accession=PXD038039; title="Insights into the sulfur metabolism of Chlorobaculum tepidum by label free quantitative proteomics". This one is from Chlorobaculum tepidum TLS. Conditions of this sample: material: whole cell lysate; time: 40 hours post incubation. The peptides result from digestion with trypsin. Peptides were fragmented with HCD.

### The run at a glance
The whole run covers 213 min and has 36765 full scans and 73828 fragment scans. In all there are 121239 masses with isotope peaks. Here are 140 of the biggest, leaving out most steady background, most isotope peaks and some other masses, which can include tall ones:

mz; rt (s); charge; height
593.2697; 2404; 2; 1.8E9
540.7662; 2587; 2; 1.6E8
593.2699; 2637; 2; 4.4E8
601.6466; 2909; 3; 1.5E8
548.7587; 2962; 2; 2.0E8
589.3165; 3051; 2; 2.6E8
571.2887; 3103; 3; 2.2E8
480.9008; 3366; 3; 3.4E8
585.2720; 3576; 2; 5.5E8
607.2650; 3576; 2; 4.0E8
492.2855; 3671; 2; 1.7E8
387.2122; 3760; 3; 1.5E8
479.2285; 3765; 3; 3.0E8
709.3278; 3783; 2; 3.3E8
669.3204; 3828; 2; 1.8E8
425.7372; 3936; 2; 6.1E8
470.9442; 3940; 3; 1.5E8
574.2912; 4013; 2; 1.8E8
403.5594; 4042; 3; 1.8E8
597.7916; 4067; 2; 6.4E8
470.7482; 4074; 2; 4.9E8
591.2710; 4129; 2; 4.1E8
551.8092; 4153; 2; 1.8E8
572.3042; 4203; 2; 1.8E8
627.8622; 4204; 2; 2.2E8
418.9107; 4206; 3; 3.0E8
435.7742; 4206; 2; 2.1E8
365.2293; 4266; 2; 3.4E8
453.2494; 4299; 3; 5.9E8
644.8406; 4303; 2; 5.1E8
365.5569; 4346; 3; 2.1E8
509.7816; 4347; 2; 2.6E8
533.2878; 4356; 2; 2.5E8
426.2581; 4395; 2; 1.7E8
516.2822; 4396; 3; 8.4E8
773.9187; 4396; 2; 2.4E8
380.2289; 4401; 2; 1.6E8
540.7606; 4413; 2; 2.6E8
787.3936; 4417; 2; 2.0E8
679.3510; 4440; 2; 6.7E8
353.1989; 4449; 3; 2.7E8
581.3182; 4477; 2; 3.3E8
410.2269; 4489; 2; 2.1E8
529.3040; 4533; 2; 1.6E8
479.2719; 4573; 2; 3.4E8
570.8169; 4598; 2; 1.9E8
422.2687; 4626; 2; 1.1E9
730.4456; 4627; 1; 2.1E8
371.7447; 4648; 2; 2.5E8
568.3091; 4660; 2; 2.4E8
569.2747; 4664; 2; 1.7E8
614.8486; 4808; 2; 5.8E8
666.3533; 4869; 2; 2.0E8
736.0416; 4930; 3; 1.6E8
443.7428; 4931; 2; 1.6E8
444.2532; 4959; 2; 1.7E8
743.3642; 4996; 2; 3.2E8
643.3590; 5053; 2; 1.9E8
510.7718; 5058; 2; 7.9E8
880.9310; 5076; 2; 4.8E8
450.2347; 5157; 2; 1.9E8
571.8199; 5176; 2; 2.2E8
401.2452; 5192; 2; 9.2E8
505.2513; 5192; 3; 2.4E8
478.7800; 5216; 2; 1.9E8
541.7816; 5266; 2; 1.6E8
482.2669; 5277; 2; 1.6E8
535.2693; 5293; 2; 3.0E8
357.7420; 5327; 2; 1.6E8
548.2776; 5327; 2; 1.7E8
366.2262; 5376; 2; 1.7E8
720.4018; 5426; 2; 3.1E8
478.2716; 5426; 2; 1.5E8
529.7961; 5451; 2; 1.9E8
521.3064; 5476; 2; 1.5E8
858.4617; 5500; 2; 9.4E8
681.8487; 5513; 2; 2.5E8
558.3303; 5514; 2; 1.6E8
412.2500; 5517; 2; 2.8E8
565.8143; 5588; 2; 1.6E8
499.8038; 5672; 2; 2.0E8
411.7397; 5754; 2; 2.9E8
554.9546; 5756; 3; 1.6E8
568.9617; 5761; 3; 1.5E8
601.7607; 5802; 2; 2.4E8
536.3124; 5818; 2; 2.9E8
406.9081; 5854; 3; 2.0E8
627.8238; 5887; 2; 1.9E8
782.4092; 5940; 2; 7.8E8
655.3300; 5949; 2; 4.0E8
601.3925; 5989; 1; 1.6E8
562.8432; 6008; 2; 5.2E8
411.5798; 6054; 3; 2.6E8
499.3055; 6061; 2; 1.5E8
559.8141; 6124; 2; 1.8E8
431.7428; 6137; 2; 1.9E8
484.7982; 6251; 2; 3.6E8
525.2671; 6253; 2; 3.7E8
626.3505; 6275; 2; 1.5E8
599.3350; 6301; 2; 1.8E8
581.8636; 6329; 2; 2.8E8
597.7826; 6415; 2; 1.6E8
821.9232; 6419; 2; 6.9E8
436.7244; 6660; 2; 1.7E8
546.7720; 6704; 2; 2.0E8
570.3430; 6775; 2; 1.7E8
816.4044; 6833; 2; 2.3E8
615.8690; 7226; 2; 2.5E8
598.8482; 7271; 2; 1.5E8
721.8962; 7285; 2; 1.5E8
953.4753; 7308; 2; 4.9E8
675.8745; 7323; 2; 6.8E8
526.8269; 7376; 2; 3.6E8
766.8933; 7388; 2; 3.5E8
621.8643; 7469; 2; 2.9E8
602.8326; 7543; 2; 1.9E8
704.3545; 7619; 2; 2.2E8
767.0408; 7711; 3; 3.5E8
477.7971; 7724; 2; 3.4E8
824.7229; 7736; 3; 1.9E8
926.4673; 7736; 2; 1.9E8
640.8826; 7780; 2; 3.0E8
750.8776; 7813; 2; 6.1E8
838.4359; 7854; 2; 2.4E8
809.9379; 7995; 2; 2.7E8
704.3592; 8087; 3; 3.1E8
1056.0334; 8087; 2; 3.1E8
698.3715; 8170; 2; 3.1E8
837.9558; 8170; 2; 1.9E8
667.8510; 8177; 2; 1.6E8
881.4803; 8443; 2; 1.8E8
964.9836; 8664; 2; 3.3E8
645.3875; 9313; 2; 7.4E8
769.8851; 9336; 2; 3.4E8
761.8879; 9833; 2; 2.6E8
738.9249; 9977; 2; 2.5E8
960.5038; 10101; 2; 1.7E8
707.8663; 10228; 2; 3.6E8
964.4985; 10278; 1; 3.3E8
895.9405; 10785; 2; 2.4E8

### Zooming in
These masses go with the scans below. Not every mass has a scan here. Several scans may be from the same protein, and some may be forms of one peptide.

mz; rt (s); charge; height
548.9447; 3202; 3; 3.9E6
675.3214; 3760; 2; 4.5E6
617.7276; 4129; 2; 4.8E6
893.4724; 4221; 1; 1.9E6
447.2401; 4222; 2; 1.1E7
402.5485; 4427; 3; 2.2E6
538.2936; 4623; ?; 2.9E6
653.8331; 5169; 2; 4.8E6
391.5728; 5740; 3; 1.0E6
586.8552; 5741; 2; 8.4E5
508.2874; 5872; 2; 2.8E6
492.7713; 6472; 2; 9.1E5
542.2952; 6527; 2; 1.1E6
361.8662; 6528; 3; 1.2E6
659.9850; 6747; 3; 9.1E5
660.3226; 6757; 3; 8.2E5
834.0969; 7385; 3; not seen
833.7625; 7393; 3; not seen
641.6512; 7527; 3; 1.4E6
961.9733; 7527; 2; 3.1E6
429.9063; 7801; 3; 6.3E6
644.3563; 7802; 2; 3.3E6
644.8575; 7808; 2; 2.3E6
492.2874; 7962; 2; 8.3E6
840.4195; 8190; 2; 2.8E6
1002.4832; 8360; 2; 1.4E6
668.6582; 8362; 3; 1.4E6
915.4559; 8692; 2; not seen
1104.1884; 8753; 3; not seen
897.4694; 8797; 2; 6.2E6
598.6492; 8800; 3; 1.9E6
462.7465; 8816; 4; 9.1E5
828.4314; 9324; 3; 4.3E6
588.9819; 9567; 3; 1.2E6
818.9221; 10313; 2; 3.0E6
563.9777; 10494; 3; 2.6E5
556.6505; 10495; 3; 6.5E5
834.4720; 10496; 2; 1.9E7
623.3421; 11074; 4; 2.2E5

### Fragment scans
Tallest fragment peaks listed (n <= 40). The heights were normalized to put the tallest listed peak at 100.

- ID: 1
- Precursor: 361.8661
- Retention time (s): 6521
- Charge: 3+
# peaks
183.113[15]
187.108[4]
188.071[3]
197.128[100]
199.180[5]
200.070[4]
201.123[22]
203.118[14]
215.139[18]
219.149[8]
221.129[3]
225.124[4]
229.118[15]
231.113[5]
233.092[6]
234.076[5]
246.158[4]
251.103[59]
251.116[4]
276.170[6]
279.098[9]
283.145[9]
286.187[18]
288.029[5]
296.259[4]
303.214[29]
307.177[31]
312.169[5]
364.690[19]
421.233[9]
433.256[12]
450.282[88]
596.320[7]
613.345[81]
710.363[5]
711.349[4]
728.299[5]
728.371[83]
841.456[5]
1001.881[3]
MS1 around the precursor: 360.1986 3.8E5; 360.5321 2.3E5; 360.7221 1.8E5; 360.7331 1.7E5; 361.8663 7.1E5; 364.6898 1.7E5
Annotation: 201.12 LD-CO internal | 215.14 a2 | 225.12 b2-H2O | 229.12 LD internal | 251.10 DY-CO internal | 276.17 FK internal | 279.10 DY internal | 286.19 y2-NH3 | 303.21 y2 | 307.18 y4^2 | 364.69 y5^2 | 421.23 y6^2 | 433.26 y3-NH3 | 450.28 y3 | 596.32 y4-NH3 | 613.35 y4 | 710.36 y5-H2O | 711.35 y5-NH3 | 728.37 y5 | 841.46 y6
Hits:
  EILDYFKR (very high, 99%)
Protein: ATPase AAA-type core domain-containing protein (CT0993, Q8KDQ2)

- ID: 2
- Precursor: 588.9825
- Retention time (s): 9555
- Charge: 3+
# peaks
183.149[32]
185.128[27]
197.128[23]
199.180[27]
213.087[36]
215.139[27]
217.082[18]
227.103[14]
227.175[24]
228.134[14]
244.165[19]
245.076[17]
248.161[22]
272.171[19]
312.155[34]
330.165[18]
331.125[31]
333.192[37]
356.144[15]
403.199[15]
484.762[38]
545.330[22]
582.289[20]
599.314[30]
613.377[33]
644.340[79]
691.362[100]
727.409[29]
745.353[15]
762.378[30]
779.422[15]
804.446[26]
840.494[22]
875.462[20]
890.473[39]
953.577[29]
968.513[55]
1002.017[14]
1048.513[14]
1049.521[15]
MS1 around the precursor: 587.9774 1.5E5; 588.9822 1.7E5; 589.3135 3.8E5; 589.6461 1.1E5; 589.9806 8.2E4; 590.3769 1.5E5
Annotation: 312.16 VPD internal | 333.19 y2 | 582.29 b5-NH3 | 599.31 b5 | 644.34 y5 | 745.35 b6-NH3 | 762.38 b6 | 875.46 b7 | 890.47 y7
Hits:
  KNIENYLFVPDVWK (high, 90%)
Protein: ATPase AAA-type core domain-containing protein (CT0993, Q8KDQ2)

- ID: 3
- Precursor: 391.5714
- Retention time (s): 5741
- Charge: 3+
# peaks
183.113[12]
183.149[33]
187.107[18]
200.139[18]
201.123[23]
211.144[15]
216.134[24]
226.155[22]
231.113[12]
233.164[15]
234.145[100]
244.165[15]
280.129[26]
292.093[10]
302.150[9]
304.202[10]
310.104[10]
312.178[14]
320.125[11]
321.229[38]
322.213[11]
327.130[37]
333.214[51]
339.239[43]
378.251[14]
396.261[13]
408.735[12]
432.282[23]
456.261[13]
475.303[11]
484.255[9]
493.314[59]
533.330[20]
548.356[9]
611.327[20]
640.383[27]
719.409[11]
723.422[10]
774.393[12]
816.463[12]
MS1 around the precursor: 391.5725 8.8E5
Annotation: 183.11 TV-H2O internal | 183.15 PL-CO internal | 187.11 VS internal | 201.12 TV internal | 211.14 PL internal | 216.13 y2-H2O | 226.16 b2 | 234.15 y2 | 302.15 PGF internal | 312.18 b6-NH3^2 | 321.23 b3-H2O | 322.21 b3-NH3 | 333.21 y3 | 339.24 b3 | 408.74 y8-H2O^2 | 432.28 y4 | 475.30 b5-H2O | 493.31 b5 | 533.33 y5 | 640.38 b6 | 719.41 y7-H2O | 723.42 b7-H2O | 816.46 y8-H2O
Hits:
  KPLPGFTVVSK (very high, 99%)
Protein: Protein BatD (CT0061, Q8KGA7)

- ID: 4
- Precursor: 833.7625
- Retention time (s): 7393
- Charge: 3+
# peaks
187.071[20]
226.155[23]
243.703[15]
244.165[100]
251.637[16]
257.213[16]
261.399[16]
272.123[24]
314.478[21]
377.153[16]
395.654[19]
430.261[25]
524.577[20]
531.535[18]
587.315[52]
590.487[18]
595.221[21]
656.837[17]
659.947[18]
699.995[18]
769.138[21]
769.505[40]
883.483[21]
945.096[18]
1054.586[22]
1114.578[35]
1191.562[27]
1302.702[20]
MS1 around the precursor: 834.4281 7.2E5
Annotation: 226.16 y2-H2O | 244.17 y2 | 272.12 b3 | 430.26 y4 | 1054.59 y9 | 1114.58 y20^2
Hits:
  GVDASQIISLM[Oxidation]GQEPERIESVPK (low, 60%)
Protein: ATPase AAA-type core domain-containing protein (CT0993, Q8KDQ2), if the peptide is right

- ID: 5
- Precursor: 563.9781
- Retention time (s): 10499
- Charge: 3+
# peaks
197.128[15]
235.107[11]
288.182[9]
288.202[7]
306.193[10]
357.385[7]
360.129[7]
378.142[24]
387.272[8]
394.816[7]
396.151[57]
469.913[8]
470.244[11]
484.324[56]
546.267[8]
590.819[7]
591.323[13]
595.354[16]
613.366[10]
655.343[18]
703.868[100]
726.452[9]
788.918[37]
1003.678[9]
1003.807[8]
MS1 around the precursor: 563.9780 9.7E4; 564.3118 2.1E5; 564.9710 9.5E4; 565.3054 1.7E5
Annotation: 197.13 PV internal | 288.20 y2 | 387.27 y3 | 484.32 y4 | 590.82 y10^2 | 595.35 y5-H2O | 613.37 y5 | 655.34 y11^2 | 703.87 y12^2 | 726.45 y6 | 788.92 y14^2
Hits:
  IGLPEGDLFLEPVLR + a sodium ion in place of a proton (+21.982 Da) (site open) (high, 90%)
Protein: ATPase AAA-type core domain-containing protein (CT0993, Q8KDQ2)

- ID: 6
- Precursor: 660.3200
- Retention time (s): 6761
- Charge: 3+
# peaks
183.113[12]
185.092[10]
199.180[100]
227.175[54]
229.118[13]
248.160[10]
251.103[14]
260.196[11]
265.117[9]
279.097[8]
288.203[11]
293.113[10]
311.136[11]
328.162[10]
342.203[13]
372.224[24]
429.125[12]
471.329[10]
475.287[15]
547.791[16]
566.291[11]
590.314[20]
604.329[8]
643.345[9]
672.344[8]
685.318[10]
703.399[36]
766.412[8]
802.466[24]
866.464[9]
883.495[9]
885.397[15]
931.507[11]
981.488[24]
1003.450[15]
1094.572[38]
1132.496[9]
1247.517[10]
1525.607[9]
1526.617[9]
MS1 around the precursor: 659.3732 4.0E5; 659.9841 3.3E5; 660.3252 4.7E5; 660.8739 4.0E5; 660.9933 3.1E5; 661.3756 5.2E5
Annotation: 199.18 a2 | 227.18 b2 | 328.16 y5-NH3^2 | 342.20 LLD internal | 372.22 y3 | 672.34 y5 | 1003.45 y8 | 1132.50 y9 | 1247.52 y10 | 1525.61 y12 | 1526.62 y12 13C
Hits:
  IILLDYDESEDYHPQK via the M+1 peak (high, 90%)
Protein: ATPase AAA-type core domain-containing protein (CT0993, Q8KDQ2)

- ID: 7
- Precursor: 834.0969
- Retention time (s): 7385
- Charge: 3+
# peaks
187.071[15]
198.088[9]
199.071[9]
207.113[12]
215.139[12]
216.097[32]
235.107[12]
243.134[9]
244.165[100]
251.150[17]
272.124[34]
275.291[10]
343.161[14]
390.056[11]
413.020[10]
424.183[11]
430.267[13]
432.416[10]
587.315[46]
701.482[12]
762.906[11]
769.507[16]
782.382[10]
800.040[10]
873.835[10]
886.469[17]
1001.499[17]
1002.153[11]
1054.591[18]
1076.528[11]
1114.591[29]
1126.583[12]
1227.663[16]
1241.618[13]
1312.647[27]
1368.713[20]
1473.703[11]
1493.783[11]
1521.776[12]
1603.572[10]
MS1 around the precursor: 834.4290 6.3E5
Annotation: 244.17 y2 | 272.12 b3 | 343.16 b4 | 430.27 y4 | 1054.59 y9 | 1114.59 y20^2 | 1368.71 y12
Hits:
  GVDASQIISLM[Oxidation]GQEPERIESVPK via the M+1 peak (high, 90%)
Protein: ATPase AAA-type core domain-containing protein (CT0993, Q8KDQ2)

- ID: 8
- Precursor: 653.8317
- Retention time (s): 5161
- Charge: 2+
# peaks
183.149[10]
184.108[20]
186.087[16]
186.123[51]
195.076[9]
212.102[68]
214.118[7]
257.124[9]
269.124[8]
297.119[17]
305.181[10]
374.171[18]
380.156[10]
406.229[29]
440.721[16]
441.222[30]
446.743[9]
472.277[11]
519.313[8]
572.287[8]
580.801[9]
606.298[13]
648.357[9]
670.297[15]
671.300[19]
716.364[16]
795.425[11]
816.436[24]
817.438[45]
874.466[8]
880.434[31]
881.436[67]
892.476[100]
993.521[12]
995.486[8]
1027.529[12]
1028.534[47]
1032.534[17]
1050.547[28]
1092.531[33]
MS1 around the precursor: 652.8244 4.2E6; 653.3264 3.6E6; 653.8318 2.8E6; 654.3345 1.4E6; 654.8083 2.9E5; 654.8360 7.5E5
Annotation: 257.12 b3 | 297.12 b4-NH3 | 305.18 y3 | 374.17 PFE internal | 406.23 y4 | 446.74 y8^2 | 519.31 y5 | 580.80 y11-H2O^2 | 648.36 y6 | 795.43 y7 | 874.47 y8-H2O | 892.48 y8 | 993.52 y9 | 1032.53 y10-H2O | 1050.55 y10
Hits:
  AGQGTPFEITGTK (high, 90%)
Protein: Protein BatD (CT0061, Q8KGA7)

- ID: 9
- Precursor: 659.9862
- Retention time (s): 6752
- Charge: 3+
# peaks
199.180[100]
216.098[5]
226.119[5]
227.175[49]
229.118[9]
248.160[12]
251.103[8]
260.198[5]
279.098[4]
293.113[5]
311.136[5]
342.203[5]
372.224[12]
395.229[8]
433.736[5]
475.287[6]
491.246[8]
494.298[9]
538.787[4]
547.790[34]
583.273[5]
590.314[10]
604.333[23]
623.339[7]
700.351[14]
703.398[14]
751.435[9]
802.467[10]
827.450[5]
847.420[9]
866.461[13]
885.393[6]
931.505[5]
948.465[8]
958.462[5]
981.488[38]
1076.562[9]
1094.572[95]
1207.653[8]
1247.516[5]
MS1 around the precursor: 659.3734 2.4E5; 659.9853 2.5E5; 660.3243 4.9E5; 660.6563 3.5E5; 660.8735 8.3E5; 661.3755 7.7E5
Annotation: 199.18 a2 | 227.18 b2 | 342.20 LLD internal | 372.22 y3 | 1247.52 y10
Hits:
  IILLDYDESEDYHPQK (low, 60%)
Protein: ATPase AAA-type core domain-containing protein (CT0993, Q8KDQ2), if the peptide is right

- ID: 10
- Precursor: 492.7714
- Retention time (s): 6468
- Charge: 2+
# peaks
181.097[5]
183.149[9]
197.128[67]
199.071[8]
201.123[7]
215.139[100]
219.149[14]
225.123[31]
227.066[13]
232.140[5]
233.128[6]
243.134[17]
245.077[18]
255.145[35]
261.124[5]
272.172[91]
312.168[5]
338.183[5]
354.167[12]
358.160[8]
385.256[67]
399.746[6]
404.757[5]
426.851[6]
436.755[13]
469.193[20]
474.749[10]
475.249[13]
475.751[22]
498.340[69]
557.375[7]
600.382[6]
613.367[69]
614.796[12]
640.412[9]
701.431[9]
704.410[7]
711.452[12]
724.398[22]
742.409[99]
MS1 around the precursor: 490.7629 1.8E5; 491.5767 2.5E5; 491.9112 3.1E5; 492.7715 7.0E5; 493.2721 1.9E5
Annotation: 215.14 a2 | 225.12 b2-H2O | 227.07 ED-H2O internal | 243.13 b2 | 245.08 ED internal | 255.15 y2-NH3 | 272.17 y2 | 354.17 b3-H2O | 358.16 LED internal | 385.26 y3 | 469.19 b4-H2O | 498.34 y4 | 613.37 y5 | 724.40 y6-H2O | 742.41 y6
Hits:
  ELEDILPR (very high, 99%)
Protein: ATPase AAA-type core domain-containing protein (CT0993, Q8KDQ2)

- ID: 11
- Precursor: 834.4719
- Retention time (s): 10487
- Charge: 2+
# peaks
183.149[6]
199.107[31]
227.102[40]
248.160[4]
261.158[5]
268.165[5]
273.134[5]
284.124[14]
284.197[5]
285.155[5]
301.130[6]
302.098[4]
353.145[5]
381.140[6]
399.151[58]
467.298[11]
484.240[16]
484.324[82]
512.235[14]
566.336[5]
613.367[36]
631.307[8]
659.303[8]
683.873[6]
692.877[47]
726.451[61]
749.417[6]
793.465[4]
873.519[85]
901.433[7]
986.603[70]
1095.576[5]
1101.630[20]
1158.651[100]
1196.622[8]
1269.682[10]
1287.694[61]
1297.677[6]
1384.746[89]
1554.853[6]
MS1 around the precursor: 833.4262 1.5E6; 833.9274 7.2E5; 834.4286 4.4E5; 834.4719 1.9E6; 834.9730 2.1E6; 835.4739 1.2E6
Relative to scan 5, the neutral mass is about 21.98 Da lighter. The peaks in common include scan 5's y4, y5 and y6. Shifted by that mass, divided by the ion's charge: that scan's y12^2 to 692.88.
Annotation: 199.11 PE-CO internal | 227.10 PE internal | 261.16 LF internal | 268.17 GLP internal | 284.12 PEG internal | 284.20 b3 | 302.10 EGD internal | 399.15 PEGD internal | 467.30 y4-NH3 | 484.32 y4 | 512.24 PEGDL internal | 613.37 y5 | 659.30 PEGDLF internal | 683.87 y12-H2O^2 | 692.88 y12^2 | 726.45 y6 | 749.42 y13^2 | 873.52 y7 | 986.60 y8 | 1101.63 y9 | 1158.65 y10 | 1269.68 y11-H2O | 1287.69 y11 | 1384.75 y12 | 1554.85 y14
Hits:
  IGLPEGDLFLEPVLR (very high, 99%)
Protein: ATPase AAA-type core domain-containing protein (CT0993, Q8KDQ2)

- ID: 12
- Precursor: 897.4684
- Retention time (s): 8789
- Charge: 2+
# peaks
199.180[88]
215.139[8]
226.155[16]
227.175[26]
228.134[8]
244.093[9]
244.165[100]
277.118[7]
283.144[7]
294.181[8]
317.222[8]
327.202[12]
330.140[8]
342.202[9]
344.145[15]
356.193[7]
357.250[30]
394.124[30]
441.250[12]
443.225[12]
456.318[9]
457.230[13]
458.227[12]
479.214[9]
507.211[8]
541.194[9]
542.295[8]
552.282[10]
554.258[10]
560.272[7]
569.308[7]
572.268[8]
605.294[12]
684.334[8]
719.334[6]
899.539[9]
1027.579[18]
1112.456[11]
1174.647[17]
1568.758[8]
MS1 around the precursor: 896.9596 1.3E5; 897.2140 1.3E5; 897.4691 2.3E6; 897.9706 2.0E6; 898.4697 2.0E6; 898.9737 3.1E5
Annotation: 199.18 a2 | 226.16 y2-H2O | 227.18 b2 | 228.13 NL internal | 244.17 y2 | 277.12 FE internal | 327.20 NLV internal | 330.14 SQN internal | 342.20 b3 | 344.15 IDD internal | 356.19 QNL internal | 357.25 y3 | 394.12 DDY internal | 443.23 SQNL internal | 456.32 y4 | 457.23 b4 | 507.21 IDDY internal | 541.19 DDYF internal | 1027.58 y9 | 1174.65 y10
Hits:
  LIDDYFESQNLVLPK (very high, 99%)
Protein: ATPase AAA-type core domain-containing protein (CT0993, Q8KDQ2)

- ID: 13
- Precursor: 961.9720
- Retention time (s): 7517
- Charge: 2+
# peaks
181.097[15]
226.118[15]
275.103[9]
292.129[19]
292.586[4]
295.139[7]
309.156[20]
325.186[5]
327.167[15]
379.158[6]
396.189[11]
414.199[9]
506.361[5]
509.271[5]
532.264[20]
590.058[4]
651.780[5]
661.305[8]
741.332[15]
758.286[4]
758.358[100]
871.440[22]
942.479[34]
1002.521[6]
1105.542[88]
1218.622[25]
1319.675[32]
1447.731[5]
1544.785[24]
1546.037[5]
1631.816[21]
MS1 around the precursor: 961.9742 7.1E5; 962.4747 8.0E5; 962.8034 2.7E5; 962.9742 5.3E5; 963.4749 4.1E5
Annotation: 226.12 PQ internal | 275.10 b2-NH3 | 292.13 b2 | 309.16 PQT-H2O internal | 327.17 PQT internal | 379.16 b3 | 414.20 SPQT internal | 532.26 y5 | 661.31 y6 | 741.33 y7-NH3 | 758.36 y7 | 871.44 y8 | 942.48 y9 | 1105.54 y10 | 1218.62 y11 | 1319.68 y12 | 1447.73 y13 | 1544.79 y14 | 1631.82 y15
Hits:
  YQSPQTIYAIPEGGWGR (very high, 99%)
Protein: ATPase AAA-type core domain-containing protein (CT0993, Q8KDQ2)

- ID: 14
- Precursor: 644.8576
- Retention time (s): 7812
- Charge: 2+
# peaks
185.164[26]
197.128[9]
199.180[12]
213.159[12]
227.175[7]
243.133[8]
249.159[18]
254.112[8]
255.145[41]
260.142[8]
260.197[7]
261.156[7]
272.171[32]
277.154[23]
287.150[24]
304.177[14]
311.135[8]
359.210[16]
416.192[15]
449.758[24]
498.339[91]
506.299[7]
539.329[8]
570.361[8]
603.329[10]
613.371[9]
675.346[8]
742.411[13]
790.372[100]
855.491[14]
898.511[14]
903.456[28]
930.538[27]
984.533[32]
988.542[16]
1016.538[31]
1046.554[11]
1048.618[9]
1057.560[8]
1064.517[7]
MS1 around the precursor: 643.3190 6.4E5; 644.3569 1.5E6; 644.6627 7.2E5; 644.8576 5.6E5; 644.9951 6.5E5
Annotation: 199.18 IL-CO internal | 227.18 IL internal | 243.13 EL internal | 255.15 y2-NH3 | 272.17 y2 | 287.15 b2-NH3 | 304.18 b2 | 416.19 b3-NH3 | 498.34 y4 | 613.37 y5 | 675.35 b5 | 742.41 y6 | 790.37 b6 | 855.49 y7 | 903.46 b7 | 984.53 y8 | 988.54 a8 | 1016.54 b8
Hits:
  FRELEDILPR via the M+1 peak (very high, 99%)
Protein: ATPase AAA-type core domain-containing protein (CT0993, Q8KDQ2)

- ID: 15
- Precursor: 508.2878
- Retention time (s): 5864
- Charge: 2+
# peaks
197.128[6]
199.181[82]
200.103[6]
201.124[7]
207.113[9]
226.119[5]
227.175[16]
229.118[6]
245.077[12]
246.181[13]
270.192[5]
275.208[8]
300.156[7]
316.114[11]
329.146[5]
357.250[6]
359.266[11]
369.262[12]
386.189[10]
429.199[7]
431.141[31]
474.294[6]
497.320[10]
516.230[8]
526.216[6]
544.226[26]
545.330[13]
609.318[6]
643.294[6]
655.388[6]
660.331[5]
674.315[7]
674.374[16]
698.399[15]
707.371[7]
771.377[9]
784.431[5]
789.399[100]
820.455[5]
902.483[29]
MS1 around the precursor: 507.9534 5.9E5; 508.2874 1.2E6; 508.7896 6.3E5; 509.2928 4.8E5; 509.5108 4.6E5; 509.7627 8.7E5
Annotation: 199.18 a2 | 201.12 LD-CO internal | 227.18 b2 | 229.12 LD internal | 245.08 DE internal | 246.18 y2 | 300.16 ADL internal | 316.11 DEA internal | 359.27 y3 | 429.20 LDEA internal | 431.14 DEAD internal | 474.29 y4 | 545.33 y5 | 674.37 y6 | 789.40 y7 | 902.48 y8
Hits:
  LLDEADLVK (very high, 99%)
Protein: Protein BatD (CT0061, Q8KGA7)

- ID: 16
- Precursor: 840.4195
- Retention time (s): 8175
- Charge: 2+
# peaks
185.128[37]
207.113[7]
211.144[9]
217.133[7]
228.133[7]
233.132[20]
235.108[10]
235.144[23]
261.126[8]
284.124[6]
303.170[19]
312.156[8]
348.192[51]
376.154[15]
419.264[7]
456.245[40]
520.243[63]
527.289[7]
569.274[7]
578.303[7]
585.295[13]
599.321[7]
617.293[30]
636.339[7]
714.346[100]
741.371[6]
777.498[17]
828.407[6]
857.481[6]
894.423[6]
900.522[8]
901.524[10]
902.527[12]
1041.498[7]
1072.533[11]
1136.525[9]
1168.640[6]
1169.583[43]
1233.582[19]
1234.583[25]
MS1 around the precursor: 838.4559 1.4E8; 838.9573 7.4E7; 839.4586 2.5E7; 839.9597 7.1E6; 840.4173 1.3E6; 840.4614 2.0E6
Annotation: 185.13 b2 | 348.19 b3 | 456.25 y4-CH4SO | 520.24 y4 | 585.30 y11-CH4SO^2 | 599.32 PPFSGL internal | 617.29 y11^2 | 828.41 y8-CH4SO | 1072.53 y10-CH4SO | 1136.53 y10 | 1169.58 y11-CH4SO | 1233.58 y11 | 1234.58 y11 13C
Hits:
  IAYVPPFSGLDPM[Oxidation]EK (high, 90%)
Protein: ATPase AAA-type core domain-containing protein (CT0993, Q8KDQ2)

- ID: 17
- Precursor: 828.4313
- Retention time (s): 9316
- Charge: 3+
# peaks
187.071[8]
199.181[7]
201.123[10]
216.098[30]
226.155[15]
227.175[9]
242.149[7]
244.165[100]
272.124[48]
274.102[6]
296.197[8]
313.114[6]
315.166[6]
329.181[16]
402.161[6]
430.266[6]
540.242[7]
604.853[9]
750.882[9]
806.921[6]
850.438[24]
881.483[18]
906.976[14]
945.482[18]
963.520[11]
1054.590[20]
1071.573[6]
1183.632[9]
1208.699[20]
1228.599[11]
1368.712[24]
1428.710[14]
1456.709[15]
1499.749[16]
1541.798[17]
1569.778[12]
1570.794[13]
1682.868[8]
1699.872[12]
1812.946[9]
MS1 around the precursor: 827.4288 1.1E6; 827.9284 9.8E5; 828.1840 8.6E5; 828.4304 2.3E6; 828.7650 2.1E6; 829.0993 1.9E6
Annotation: 187.07 DA internal | 199.18 II-CO internal | 201.12 IS internal | 216.10 SQ internal | 226.16 y2-H2O | 227.18 II internal | 242.15 QI internal | 244.17 y2 | 272.12 b3 | 274.10 DAS internal | 329.18 SQI internal | 402.16 DASQ internal | 430.27 y4 | 540.24 b6-H2O | 806.92 y14^2 | 850.44 y15^2 | 906.98 y16^2 | 963.52 y17^2 | 1054.59 y9 | 1183.63 y10 | 1368.71 y12 | 1499.75 y13 | 1699.87 y15 | 1812.95 y16
Hits:
  GVDASQIISLMGQEPERIESVPK (very high, 99%)
Protein: ATPase AAA-type core domain-containing protein (CT0993, Q8KDQ2)

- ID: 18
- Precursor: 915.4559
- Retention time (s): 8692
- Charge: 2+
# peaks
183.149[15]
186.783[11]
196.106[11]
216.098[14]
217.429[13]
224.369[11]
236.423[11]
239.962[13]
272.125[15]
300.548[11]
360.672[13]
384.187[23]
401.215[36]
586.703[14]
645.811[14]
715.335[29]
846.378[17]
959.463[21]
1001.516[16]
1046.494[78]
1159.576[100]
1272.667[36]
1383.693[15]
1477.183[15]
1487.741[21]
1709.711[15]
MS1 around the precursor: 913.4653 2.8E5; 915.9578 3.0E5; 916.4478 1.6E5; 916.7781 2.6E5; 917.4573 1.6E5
Relative to scan 17, the neutral mass is about 653.37 Da lighter. The peaks in common include that scan's b3. Moved by the same mass: that scan's y9 to 401.22 (y3 here), y12 to 715.34 (y6 here), y13 to 846.38 (y7 here), y15 to 1046.49 (y9 here), y16 to 1159.58 (y10 here).
Annotation: 216.10 SQ internal | 272.13 b3 | 384.19 y3-NH3 | 401.22 y3 | 715.34 y6 | 846.38 y7 | 959.46 y8 | 1046.49 y9 | 1159.58 y10 | 1272.67 y11 | 1383.69 y12-NH3 | 1487.74 y13
Hits:
  GVDASQIISLMGQEPER (very high, 99%)
Protein: ATPase AAA-type core domain-containing protein (CT0993, Q8KDQ2)

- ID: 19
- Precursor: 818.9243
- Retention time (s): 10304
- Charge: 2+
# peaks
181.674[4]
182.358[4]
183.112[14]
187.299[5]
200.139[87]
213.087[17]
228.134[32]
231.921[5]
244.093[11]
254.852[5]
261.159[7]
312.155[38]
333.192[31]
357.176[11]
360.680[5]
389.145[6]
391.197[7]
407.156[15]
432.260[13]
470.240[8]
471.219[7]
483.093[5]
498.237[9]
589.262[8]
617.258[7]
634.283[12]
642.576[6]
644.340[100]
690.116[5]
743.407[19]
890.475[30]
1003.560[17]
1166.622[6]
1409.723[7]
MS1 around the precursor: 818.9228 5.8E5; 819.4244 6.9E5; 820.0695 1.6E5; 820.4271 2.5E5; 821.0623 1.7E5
Against scan 2, this peptide measures about 128.09 Da lighter. The peaks in common include scan 2's y2, y5 and y7. Moved by the same mass: that scan's b5 to 471.22 (b4 here), b6 to 634.28 (b5 here).
Annotation: 200.14 a2 | 213.09 PD internal | 228.13 b2 | 244.09 EN internal | 261.16 LF internal | 312.16 VPD internal | 333.19 y2 | 357.18 b3 | 389.15 ENY-H2O internal | 391.20 NYL internal | 407.16 ENY internal | 432.26 y3 | 471.22 b4 | 498.24 PDVW internal | 617.26 b5-NH3 | 634.28 b5 | 644.34 y5 | 743.41 y6 | 890.48 y7 | 1003.56 y8 | 1166.62 y9
Hits:
  NIENYLFVPDVWK (very high, 99%)
Protein: ATPase AAA-type core domain-containing protein (CT0993, Q8KDQ2)

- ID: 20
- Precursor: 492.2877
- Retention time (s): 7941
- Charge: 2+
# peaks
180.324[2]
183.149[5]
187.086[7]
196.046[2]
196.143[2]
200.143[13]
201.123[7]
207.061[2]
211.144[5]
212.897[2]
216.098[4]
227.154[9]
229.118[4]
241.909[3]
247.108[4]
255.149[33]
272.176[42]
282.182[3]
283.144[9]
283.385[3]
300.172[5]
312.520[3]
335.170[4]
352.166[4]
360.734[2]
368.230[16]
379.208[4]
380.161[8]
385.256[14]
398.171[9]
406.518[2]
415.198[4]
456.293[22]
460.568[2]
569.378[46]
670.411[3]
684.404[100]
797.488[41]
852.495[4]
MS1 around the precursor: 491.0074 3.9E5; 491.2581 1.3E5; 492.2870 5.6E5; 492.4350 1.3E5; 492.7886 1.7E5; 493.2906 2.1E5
Annotation: 183.15 PI-CO internal | 201.12 LD-CO internal | 211.14 PI internal | 229.12 LD internal | 272.18 a2 | 282.18 IAP internal | 300.17 b2 | 368.23 y3-NH3 | 385.26 y3 | 415.20 b3 | 456.29 y4 | 569.38 y5 | 684.40 y6 | 797.49 y7
Hits:
  WLDIAPIR (very high, 99%)
Protein: ATPase AAA-type core domain-containing protein (CT0993, Q8KDQ2)

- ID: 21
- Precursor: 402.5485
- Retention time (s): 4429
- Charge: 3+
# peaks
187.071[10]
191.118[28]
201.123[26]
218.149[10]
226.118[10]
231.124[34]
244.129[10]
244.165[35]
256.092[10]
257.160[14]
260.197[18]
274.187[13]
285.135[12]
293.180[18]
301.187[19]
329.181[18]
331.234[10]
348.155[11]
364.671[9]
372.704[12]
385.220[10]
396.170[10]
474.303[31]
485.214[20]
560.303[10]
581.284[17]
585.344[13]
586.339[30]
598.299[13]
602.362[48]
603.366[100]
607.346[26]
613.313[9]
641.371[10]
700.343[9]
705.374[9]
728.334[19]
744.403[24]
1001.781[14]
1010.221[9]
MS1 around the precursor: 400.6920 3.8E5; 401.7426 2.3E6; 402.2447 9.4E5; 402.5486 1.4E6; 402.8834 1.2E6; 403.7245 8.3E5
Annotation: 191.12 a2 | 260.20 y2 | 331.23 y3 | 372.70 y6^2 | 581.28 b5-H2O | 607.35 y5 | 744.40 y6
Hits:
  FADKHFEALK (high, 90%)
Protein: ATPase AAA-type core domain-containing protein (CT0993, Q8KDQ2)

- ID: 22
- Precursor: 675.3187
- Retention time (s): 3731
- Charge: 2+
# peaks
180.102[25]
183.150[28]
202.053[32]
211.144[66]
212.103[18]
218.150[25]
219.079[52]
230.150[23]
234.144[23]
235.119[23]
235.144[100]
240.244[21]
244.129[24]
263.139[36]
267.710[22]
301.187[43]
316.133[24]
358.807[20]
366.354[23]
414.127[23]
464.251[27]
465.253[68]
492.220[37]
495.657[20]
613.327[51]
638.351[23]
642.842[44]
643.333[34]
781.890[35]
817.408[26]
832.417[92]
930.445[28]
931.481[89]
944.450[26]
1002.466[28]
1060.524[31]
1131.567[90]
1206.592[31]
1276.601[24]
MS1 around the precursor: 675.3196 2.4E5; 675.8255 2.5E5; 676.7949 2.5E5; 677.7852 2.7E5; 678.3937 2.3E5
Annotation: 219.08 b2 | 613.33 y5-H2O | 832.42 y7 | 931.48 y8 | 1060.52 y9 | 1131.57 y10
Hits:
  AM[Oxidation]AEVSNEDIVR (high, 90%)
Protein: ATPase AAA-type core domain-containing protein (CT0993, Q8KDQ2)

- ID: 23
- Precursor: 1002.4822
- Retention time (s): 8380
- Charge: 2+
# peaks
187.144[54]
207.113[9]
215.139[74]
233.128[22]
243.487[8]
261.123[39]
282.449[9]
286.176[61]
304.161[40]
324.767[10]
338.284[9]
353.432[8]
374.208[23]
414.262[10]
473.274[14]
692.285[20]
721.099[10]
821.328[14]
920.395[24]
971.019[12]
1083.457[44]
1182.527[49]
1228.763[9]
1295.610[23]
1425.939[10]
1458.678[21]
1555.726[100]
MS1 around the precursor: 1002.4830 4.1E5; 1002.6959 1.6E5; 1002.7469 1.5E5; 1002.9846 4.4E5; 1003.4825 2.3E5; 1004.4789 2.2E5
Annotation: 187.14 a2 | 215.14 b2 | 233.13 YP-CO internal | 261.12 YP internal | 286.18 b3 | 304.16 y2 | 374.21 PYI internal | 473.27 PYIV internal | 692.29 y6 | 821.33 y7 | 920.40 y8 | 1083.46 y9 | 1182.53 y10 | 1295.61 y11 | 1458.68 y12 | 1555.73 y13
Hits:
  TLAYPYIVYVEGESDER (very high, 99%)
Protein: ATPase AAA-type core domain-containing protein (CT0993, Q8KDQ2)

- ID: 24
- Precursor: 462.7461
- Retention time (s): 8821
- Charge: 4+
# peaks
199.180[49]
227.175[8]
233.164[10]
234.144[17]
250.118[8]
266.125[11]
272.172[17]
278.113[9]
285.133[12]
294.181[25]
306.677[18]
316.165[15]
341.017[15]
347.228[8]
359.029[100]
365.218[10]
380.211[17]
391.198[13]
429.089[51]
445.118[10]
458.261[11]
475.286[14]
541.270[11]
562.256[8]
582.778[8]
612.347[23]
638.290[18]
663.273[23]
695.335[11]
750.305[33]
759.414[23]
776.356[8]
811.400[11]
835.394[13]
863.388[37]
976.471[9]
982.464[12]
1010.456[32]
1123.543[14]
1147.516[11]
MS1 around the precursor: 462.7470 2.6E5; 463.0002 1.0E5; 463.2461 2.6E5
Annotation: 199.18 a2 | 227.18 b2 | 234.14 y2 | 306.68 y5^2 | 347.23 y3 | 380.21 y6^2 | 458.26 y4-NH3 | 475.29 y4 | 541.27 y13^3 | 612.35 y5 | 759.41 y6 | 811.40 y13^2 | 976.47 b8
Hits:
  LLFERDDSLFHQLSK (very high, 99%)
Protein: ATPase AAA-type core domain-containing protein (CT0993, Q8KDQ2)

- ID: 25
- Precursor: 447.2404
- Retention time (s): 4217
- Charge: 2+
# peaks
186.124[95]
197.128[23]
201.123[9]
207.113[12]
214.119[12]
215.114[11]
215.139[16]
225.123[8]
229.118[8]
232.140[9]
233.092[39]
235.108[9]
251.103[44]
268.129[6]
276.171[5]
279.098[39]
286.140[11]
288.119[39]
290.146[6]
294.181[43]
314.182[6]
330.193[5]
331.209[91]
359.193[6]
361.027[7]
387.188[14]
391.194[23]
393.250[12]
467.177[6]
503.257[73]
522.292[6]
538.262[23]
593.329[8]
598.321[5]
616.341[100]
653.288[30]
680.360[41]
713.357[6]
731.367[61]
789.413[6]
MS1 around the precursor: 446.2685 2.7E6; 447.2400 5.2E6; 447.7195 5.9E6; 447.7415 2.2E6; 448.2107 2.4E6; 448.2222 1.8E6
Annotation: 186.12 a2 | 214.12 b2 | 276.17 y2-H2O | 288.12 SAE internal | 294.18 y2 | 387.19 VSAE internal | 393.25 y3 | 522.29 y4 | 593.33 y5 | 680.36 y6
Hits:
  NVSAEVFK (very high, 99%)
Protein: ATPase AAA-type core domain-containing protein (CT0993, Q8KDQ2)
Another precursor seems to contribute: YDLGDVGR, 2+, precursor 447.72. Ions: 232.14 y2 | 279.10 b2 | 331.21 y3 | 503.26 y5 | 616.34 y6 | 731.37 y7

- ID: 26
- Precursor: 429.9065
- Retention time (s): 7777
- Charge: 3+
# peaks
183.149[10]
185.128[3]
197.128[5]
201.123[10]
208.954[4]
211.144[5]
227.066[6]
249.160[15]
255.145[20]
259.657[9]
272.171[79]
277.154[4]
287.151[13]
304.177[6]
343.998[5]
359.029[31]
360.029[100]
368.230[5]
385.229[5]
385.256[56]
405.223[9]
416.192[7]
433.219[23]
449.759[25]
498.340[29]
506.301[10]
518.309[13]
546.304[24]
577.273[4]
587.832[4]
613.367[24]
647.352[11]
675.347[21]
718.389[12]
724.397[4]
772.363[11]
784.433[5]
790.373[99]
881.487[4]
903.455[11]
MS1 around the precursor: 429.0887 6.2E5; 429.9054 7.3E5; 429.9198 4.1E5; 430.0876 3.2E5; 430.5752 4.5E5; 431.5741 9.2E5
Compared with scan 10, this peptide measures about 303.17 Da heavier. Recurring here: that scan's y2, y3, y4 and y5. Moved by the same mass: scan 10's b2 to 546.30 (b4 here).
Annotation: 183.15 LP-CO internal | 211.14 LP internal | 255.15 y2-NH3 | 272.17 y2 | 287.15 b2-NH3 | 304.18 b2 | 368.23 y3-NH3 | 385.26 y3 | 405.22 a3 | 416.19 b3-NH3 | 433.22 b3 | 498.34 y4 | 518.31 a4 | 546.30 b4 | 613.37 y5 | 647.35 a5 | 675.35 b5 | 724.40 y6-H2O | 772.36 b6-H2O | 790.37 b6 | 903.46 b7
Hits:
  FRELEDILPR (very high, 99%)
Protein: ATPase AAA-type core domain-containing protein (CT0993, Q8KDQ2)

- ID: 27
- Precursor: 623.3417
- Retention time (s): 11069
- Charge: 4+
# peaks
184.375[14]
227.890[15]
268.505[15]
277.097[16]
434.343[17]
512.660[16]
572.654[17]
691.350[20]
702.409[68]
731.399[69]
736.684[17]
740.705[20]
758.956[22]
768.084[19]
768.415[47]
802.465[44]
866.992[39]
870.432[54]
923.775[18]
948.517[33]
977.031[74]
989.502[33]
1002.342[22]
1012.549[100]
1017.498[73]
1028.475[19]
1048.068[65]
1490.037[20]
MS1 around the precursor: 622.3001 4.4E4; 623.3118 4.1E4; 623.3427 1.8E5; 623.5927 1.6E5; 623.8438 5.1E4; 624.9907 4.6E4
Annotation: 702.41 y11^2 | 731.40 y19^3 | 758.96 y12^2 | 802.47 y13^2 | 866.99 y14^2 | 948.52 y15^2 | 977.03 y16^2 | 1012.55 y17^2 | 1048.07 y18^2
Hits:
  GLQPAAGYESLSNILREFLQKR (high, 90%)
Protein: Protein BatD (CT0061, Q8KGA7)

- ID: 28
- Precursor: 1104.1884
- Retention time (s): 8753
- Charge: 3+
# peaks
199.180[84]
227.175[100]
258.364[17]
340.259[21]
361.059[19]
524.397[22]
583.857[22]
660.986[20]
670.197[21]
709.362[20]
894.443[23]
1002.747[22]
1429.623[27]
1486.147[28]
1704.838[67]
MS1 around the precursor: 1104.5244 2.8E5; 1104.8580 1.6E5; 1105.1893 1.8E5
Annotation: 199.18 a2 | 227.18 b2 | 340.26 b3 | 894.44 y6 | 1429.62 y22^2 | 1486.15 y23^2 | 1704.84 y13
Hits:
  IILLDYDESEDYHPQKDNEVLYEWQR (low, 60%)
Protein: ATPase AAA-type core domain-containing protein (CT0993, Q8KDQ2), if the peptide is right

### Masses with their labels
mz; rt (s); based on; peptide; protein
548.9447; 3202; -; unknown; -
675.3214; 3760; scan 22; AM[Oxidation]AEVSNEDIVR; ATPase AAA-type core domain-containing protein (Q8KDQ2)
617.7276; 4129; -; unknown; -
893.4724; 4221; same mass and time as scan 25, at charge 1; NVSAEVFK; ATPase AAA-type core domain-containing protein (Q8KDQ2)
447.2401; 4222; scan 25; NVSAEVFK; ATPase AAA-type core domain-containing protein (Q8KDQ2)
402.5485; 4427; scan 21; FADKHFEALK; ATPase AAA-type core domain-containing protein (Q8KDQ2)
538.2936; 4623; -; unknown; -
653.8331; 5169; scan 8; AGQGTPFEITGTK; Protein BatD (Q8KGA7)
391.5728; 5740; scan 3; KPLPGFTVVSK; Protein BatD (Q8KGA7)
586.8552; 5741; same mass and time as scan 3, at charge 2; KPLPGFTVVSK; Protein BatD (Q8KGA7)
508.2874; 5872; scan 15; LLDEADLVK; Protein BatD (Q8KGA7)
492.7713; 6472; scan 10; ELEDILPR; ATPase AAA-type core domain-containing protein (Q8KDQ2)
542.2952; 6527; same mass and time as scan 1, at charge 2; EILDYFKR; ATPase AAA-type core domain-containing protein (Q8KDQ2)
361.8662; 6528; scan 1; EILDYFKR; ATPase AAA-type core domain-containing protein (Q8KDQ2)
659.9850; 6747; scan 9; IILLDYDESEDYHPQK (uncertain); ATPase AAA-type core domain-containing protein (Q8KDQ2), if the peptide is right
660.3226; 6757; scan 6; IILLDYDESEDYHPQK via the M+1 peak; ATPase AAA-type core domain-containing protein (Q8KDQ2)
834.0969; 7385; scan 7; GVDASQIISLM[Oxidation]GQEPERIESVPK via the M+1 peak; ATPase AAA-type core domain-containing protein (Q8KDQ2)
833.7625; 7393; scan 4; GVDASQIISLM[Oxidation]GQEPERIESVPK (uncertain); ATPase AAA-type core domain-containing protein (Q8KDQ2), if the peptide is right
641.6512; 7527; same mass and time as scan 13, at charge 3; YQSPQTIYAIPEGGWGR; ATPase AAA-type core domain-containing protein (Q8KDQ2)
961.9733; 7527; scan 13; YQSPQTIYAIPEGGWGR; ATPase AAA-type core domain-containing protein (Q8KDQ2)
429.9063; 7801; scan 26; FRELEDILPR; ATPase AAA-type core domain-containing protein (Q8KDQ2)
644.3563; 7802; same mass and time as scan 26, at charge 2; FRELEDILPR; ATPase AAA-type core domain-containing protein (Q8KDQ2)
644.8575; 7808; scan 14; FRELEDILPR via the M+1 peak; ATPase AAA-type core domain-containing protein (Q8KDQ2)
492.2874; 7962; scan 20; WLDIAPIR; ATPase AAA-type core domain-containing protein (Q8KDQ2)
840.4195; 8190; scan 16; IAYVPPFSGLDPM[Oxidation]EK; ATPase AAA-type core domain-containing protein (Q8KDQ2)
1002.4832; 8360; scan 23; TLAYPYIVYVEGESDER; ATPase AAA-type core domain-containing protein (Q8KDQ2)
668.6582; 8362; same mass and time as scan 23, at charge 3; TLAYPYIVYVEGESDER; ATPase AAA-type core domain-containing protein (Q8KDQ2)
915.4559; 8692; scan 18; GVDASQIISLMGQEPER; ATPase AAA-type core domain-containing protein (Q8KDQ2)
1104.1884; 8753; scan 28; IILLDYDESEDYHPQKDNEVLYEWQR (uncertain); ATPase AAA-type core domain-containing protein (Q8KDQ2), if the peptide is right
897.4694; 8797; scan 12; LIDDYFESQNLVLPK; ATPase AAA-type core domain-containing protein (Q8KDQ2)
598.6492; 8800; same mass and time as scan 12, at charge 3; LIDDYFESQNLVLPK; ATPase AAA-type core domain-containing protein (Q8KDQ2)
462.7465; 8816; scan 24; LLFERDDSLFHQLSK; ATPase AAA-type core domain-containing protein (Q8KDQ2)
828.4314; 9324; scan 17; GVDASQIISLMGQEPERIESVPK; ATPase AAA-type core domain-containing protein (Q8KDQ2)
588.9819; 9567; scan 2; KNIENYLFVPDVWK; ATPase AAA-type core domain-containing protein (Q8KDQ2)
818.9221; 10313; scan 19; NIENYLFVPDVWK; ATPase AAA-type core domain-containing protein (Q8KDQ2)
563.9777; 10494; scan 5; IGLPEGDLFLEPVLR with a sodium ion in place of a proton (+21.982 Da) (unlocalised); ATPase AAA-type core domain-containing protein (Q8KDQ2)
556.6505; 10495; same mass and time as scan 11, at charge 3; IGLPEGDLFLEPVLR; ATPase AAA-type core domain-containing protein (Q8KDQ2)
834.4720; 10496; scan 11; IGLPEGDLFLEPVLR; ATPase AAA-type core domain-containing protein (Q8KDQ2)
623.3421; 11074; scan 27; GLQPAAGYESLSNILREFLQKR; Protein BatD (Q8KGA7)

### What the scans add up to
- Scans 1, 2, 5, 6, 7, 10, 11, 12, 13, 14, 16, 17, 18, 19, 20, 21, 22, 23, 24, 25 and 26: 18 peptides of ATPase AAA-type core domain-containing protein (CT0993, Q8KDQ2). These scans cover residues 128-177, 288-295, 316-338, 342-370, 404-413, 422-437, 448-461, 468-497, 503-510 and 517-531 of its 585 residues. Scans 4, 9 and 28 may belong here too.
- Scans 3, 8, 15 and 27: 4 peptides of Protein BatD (CT0061, Q8KGA7). These scans cover residues 72-84, 111-121, 217-238 and 269-277 of its 318 residues.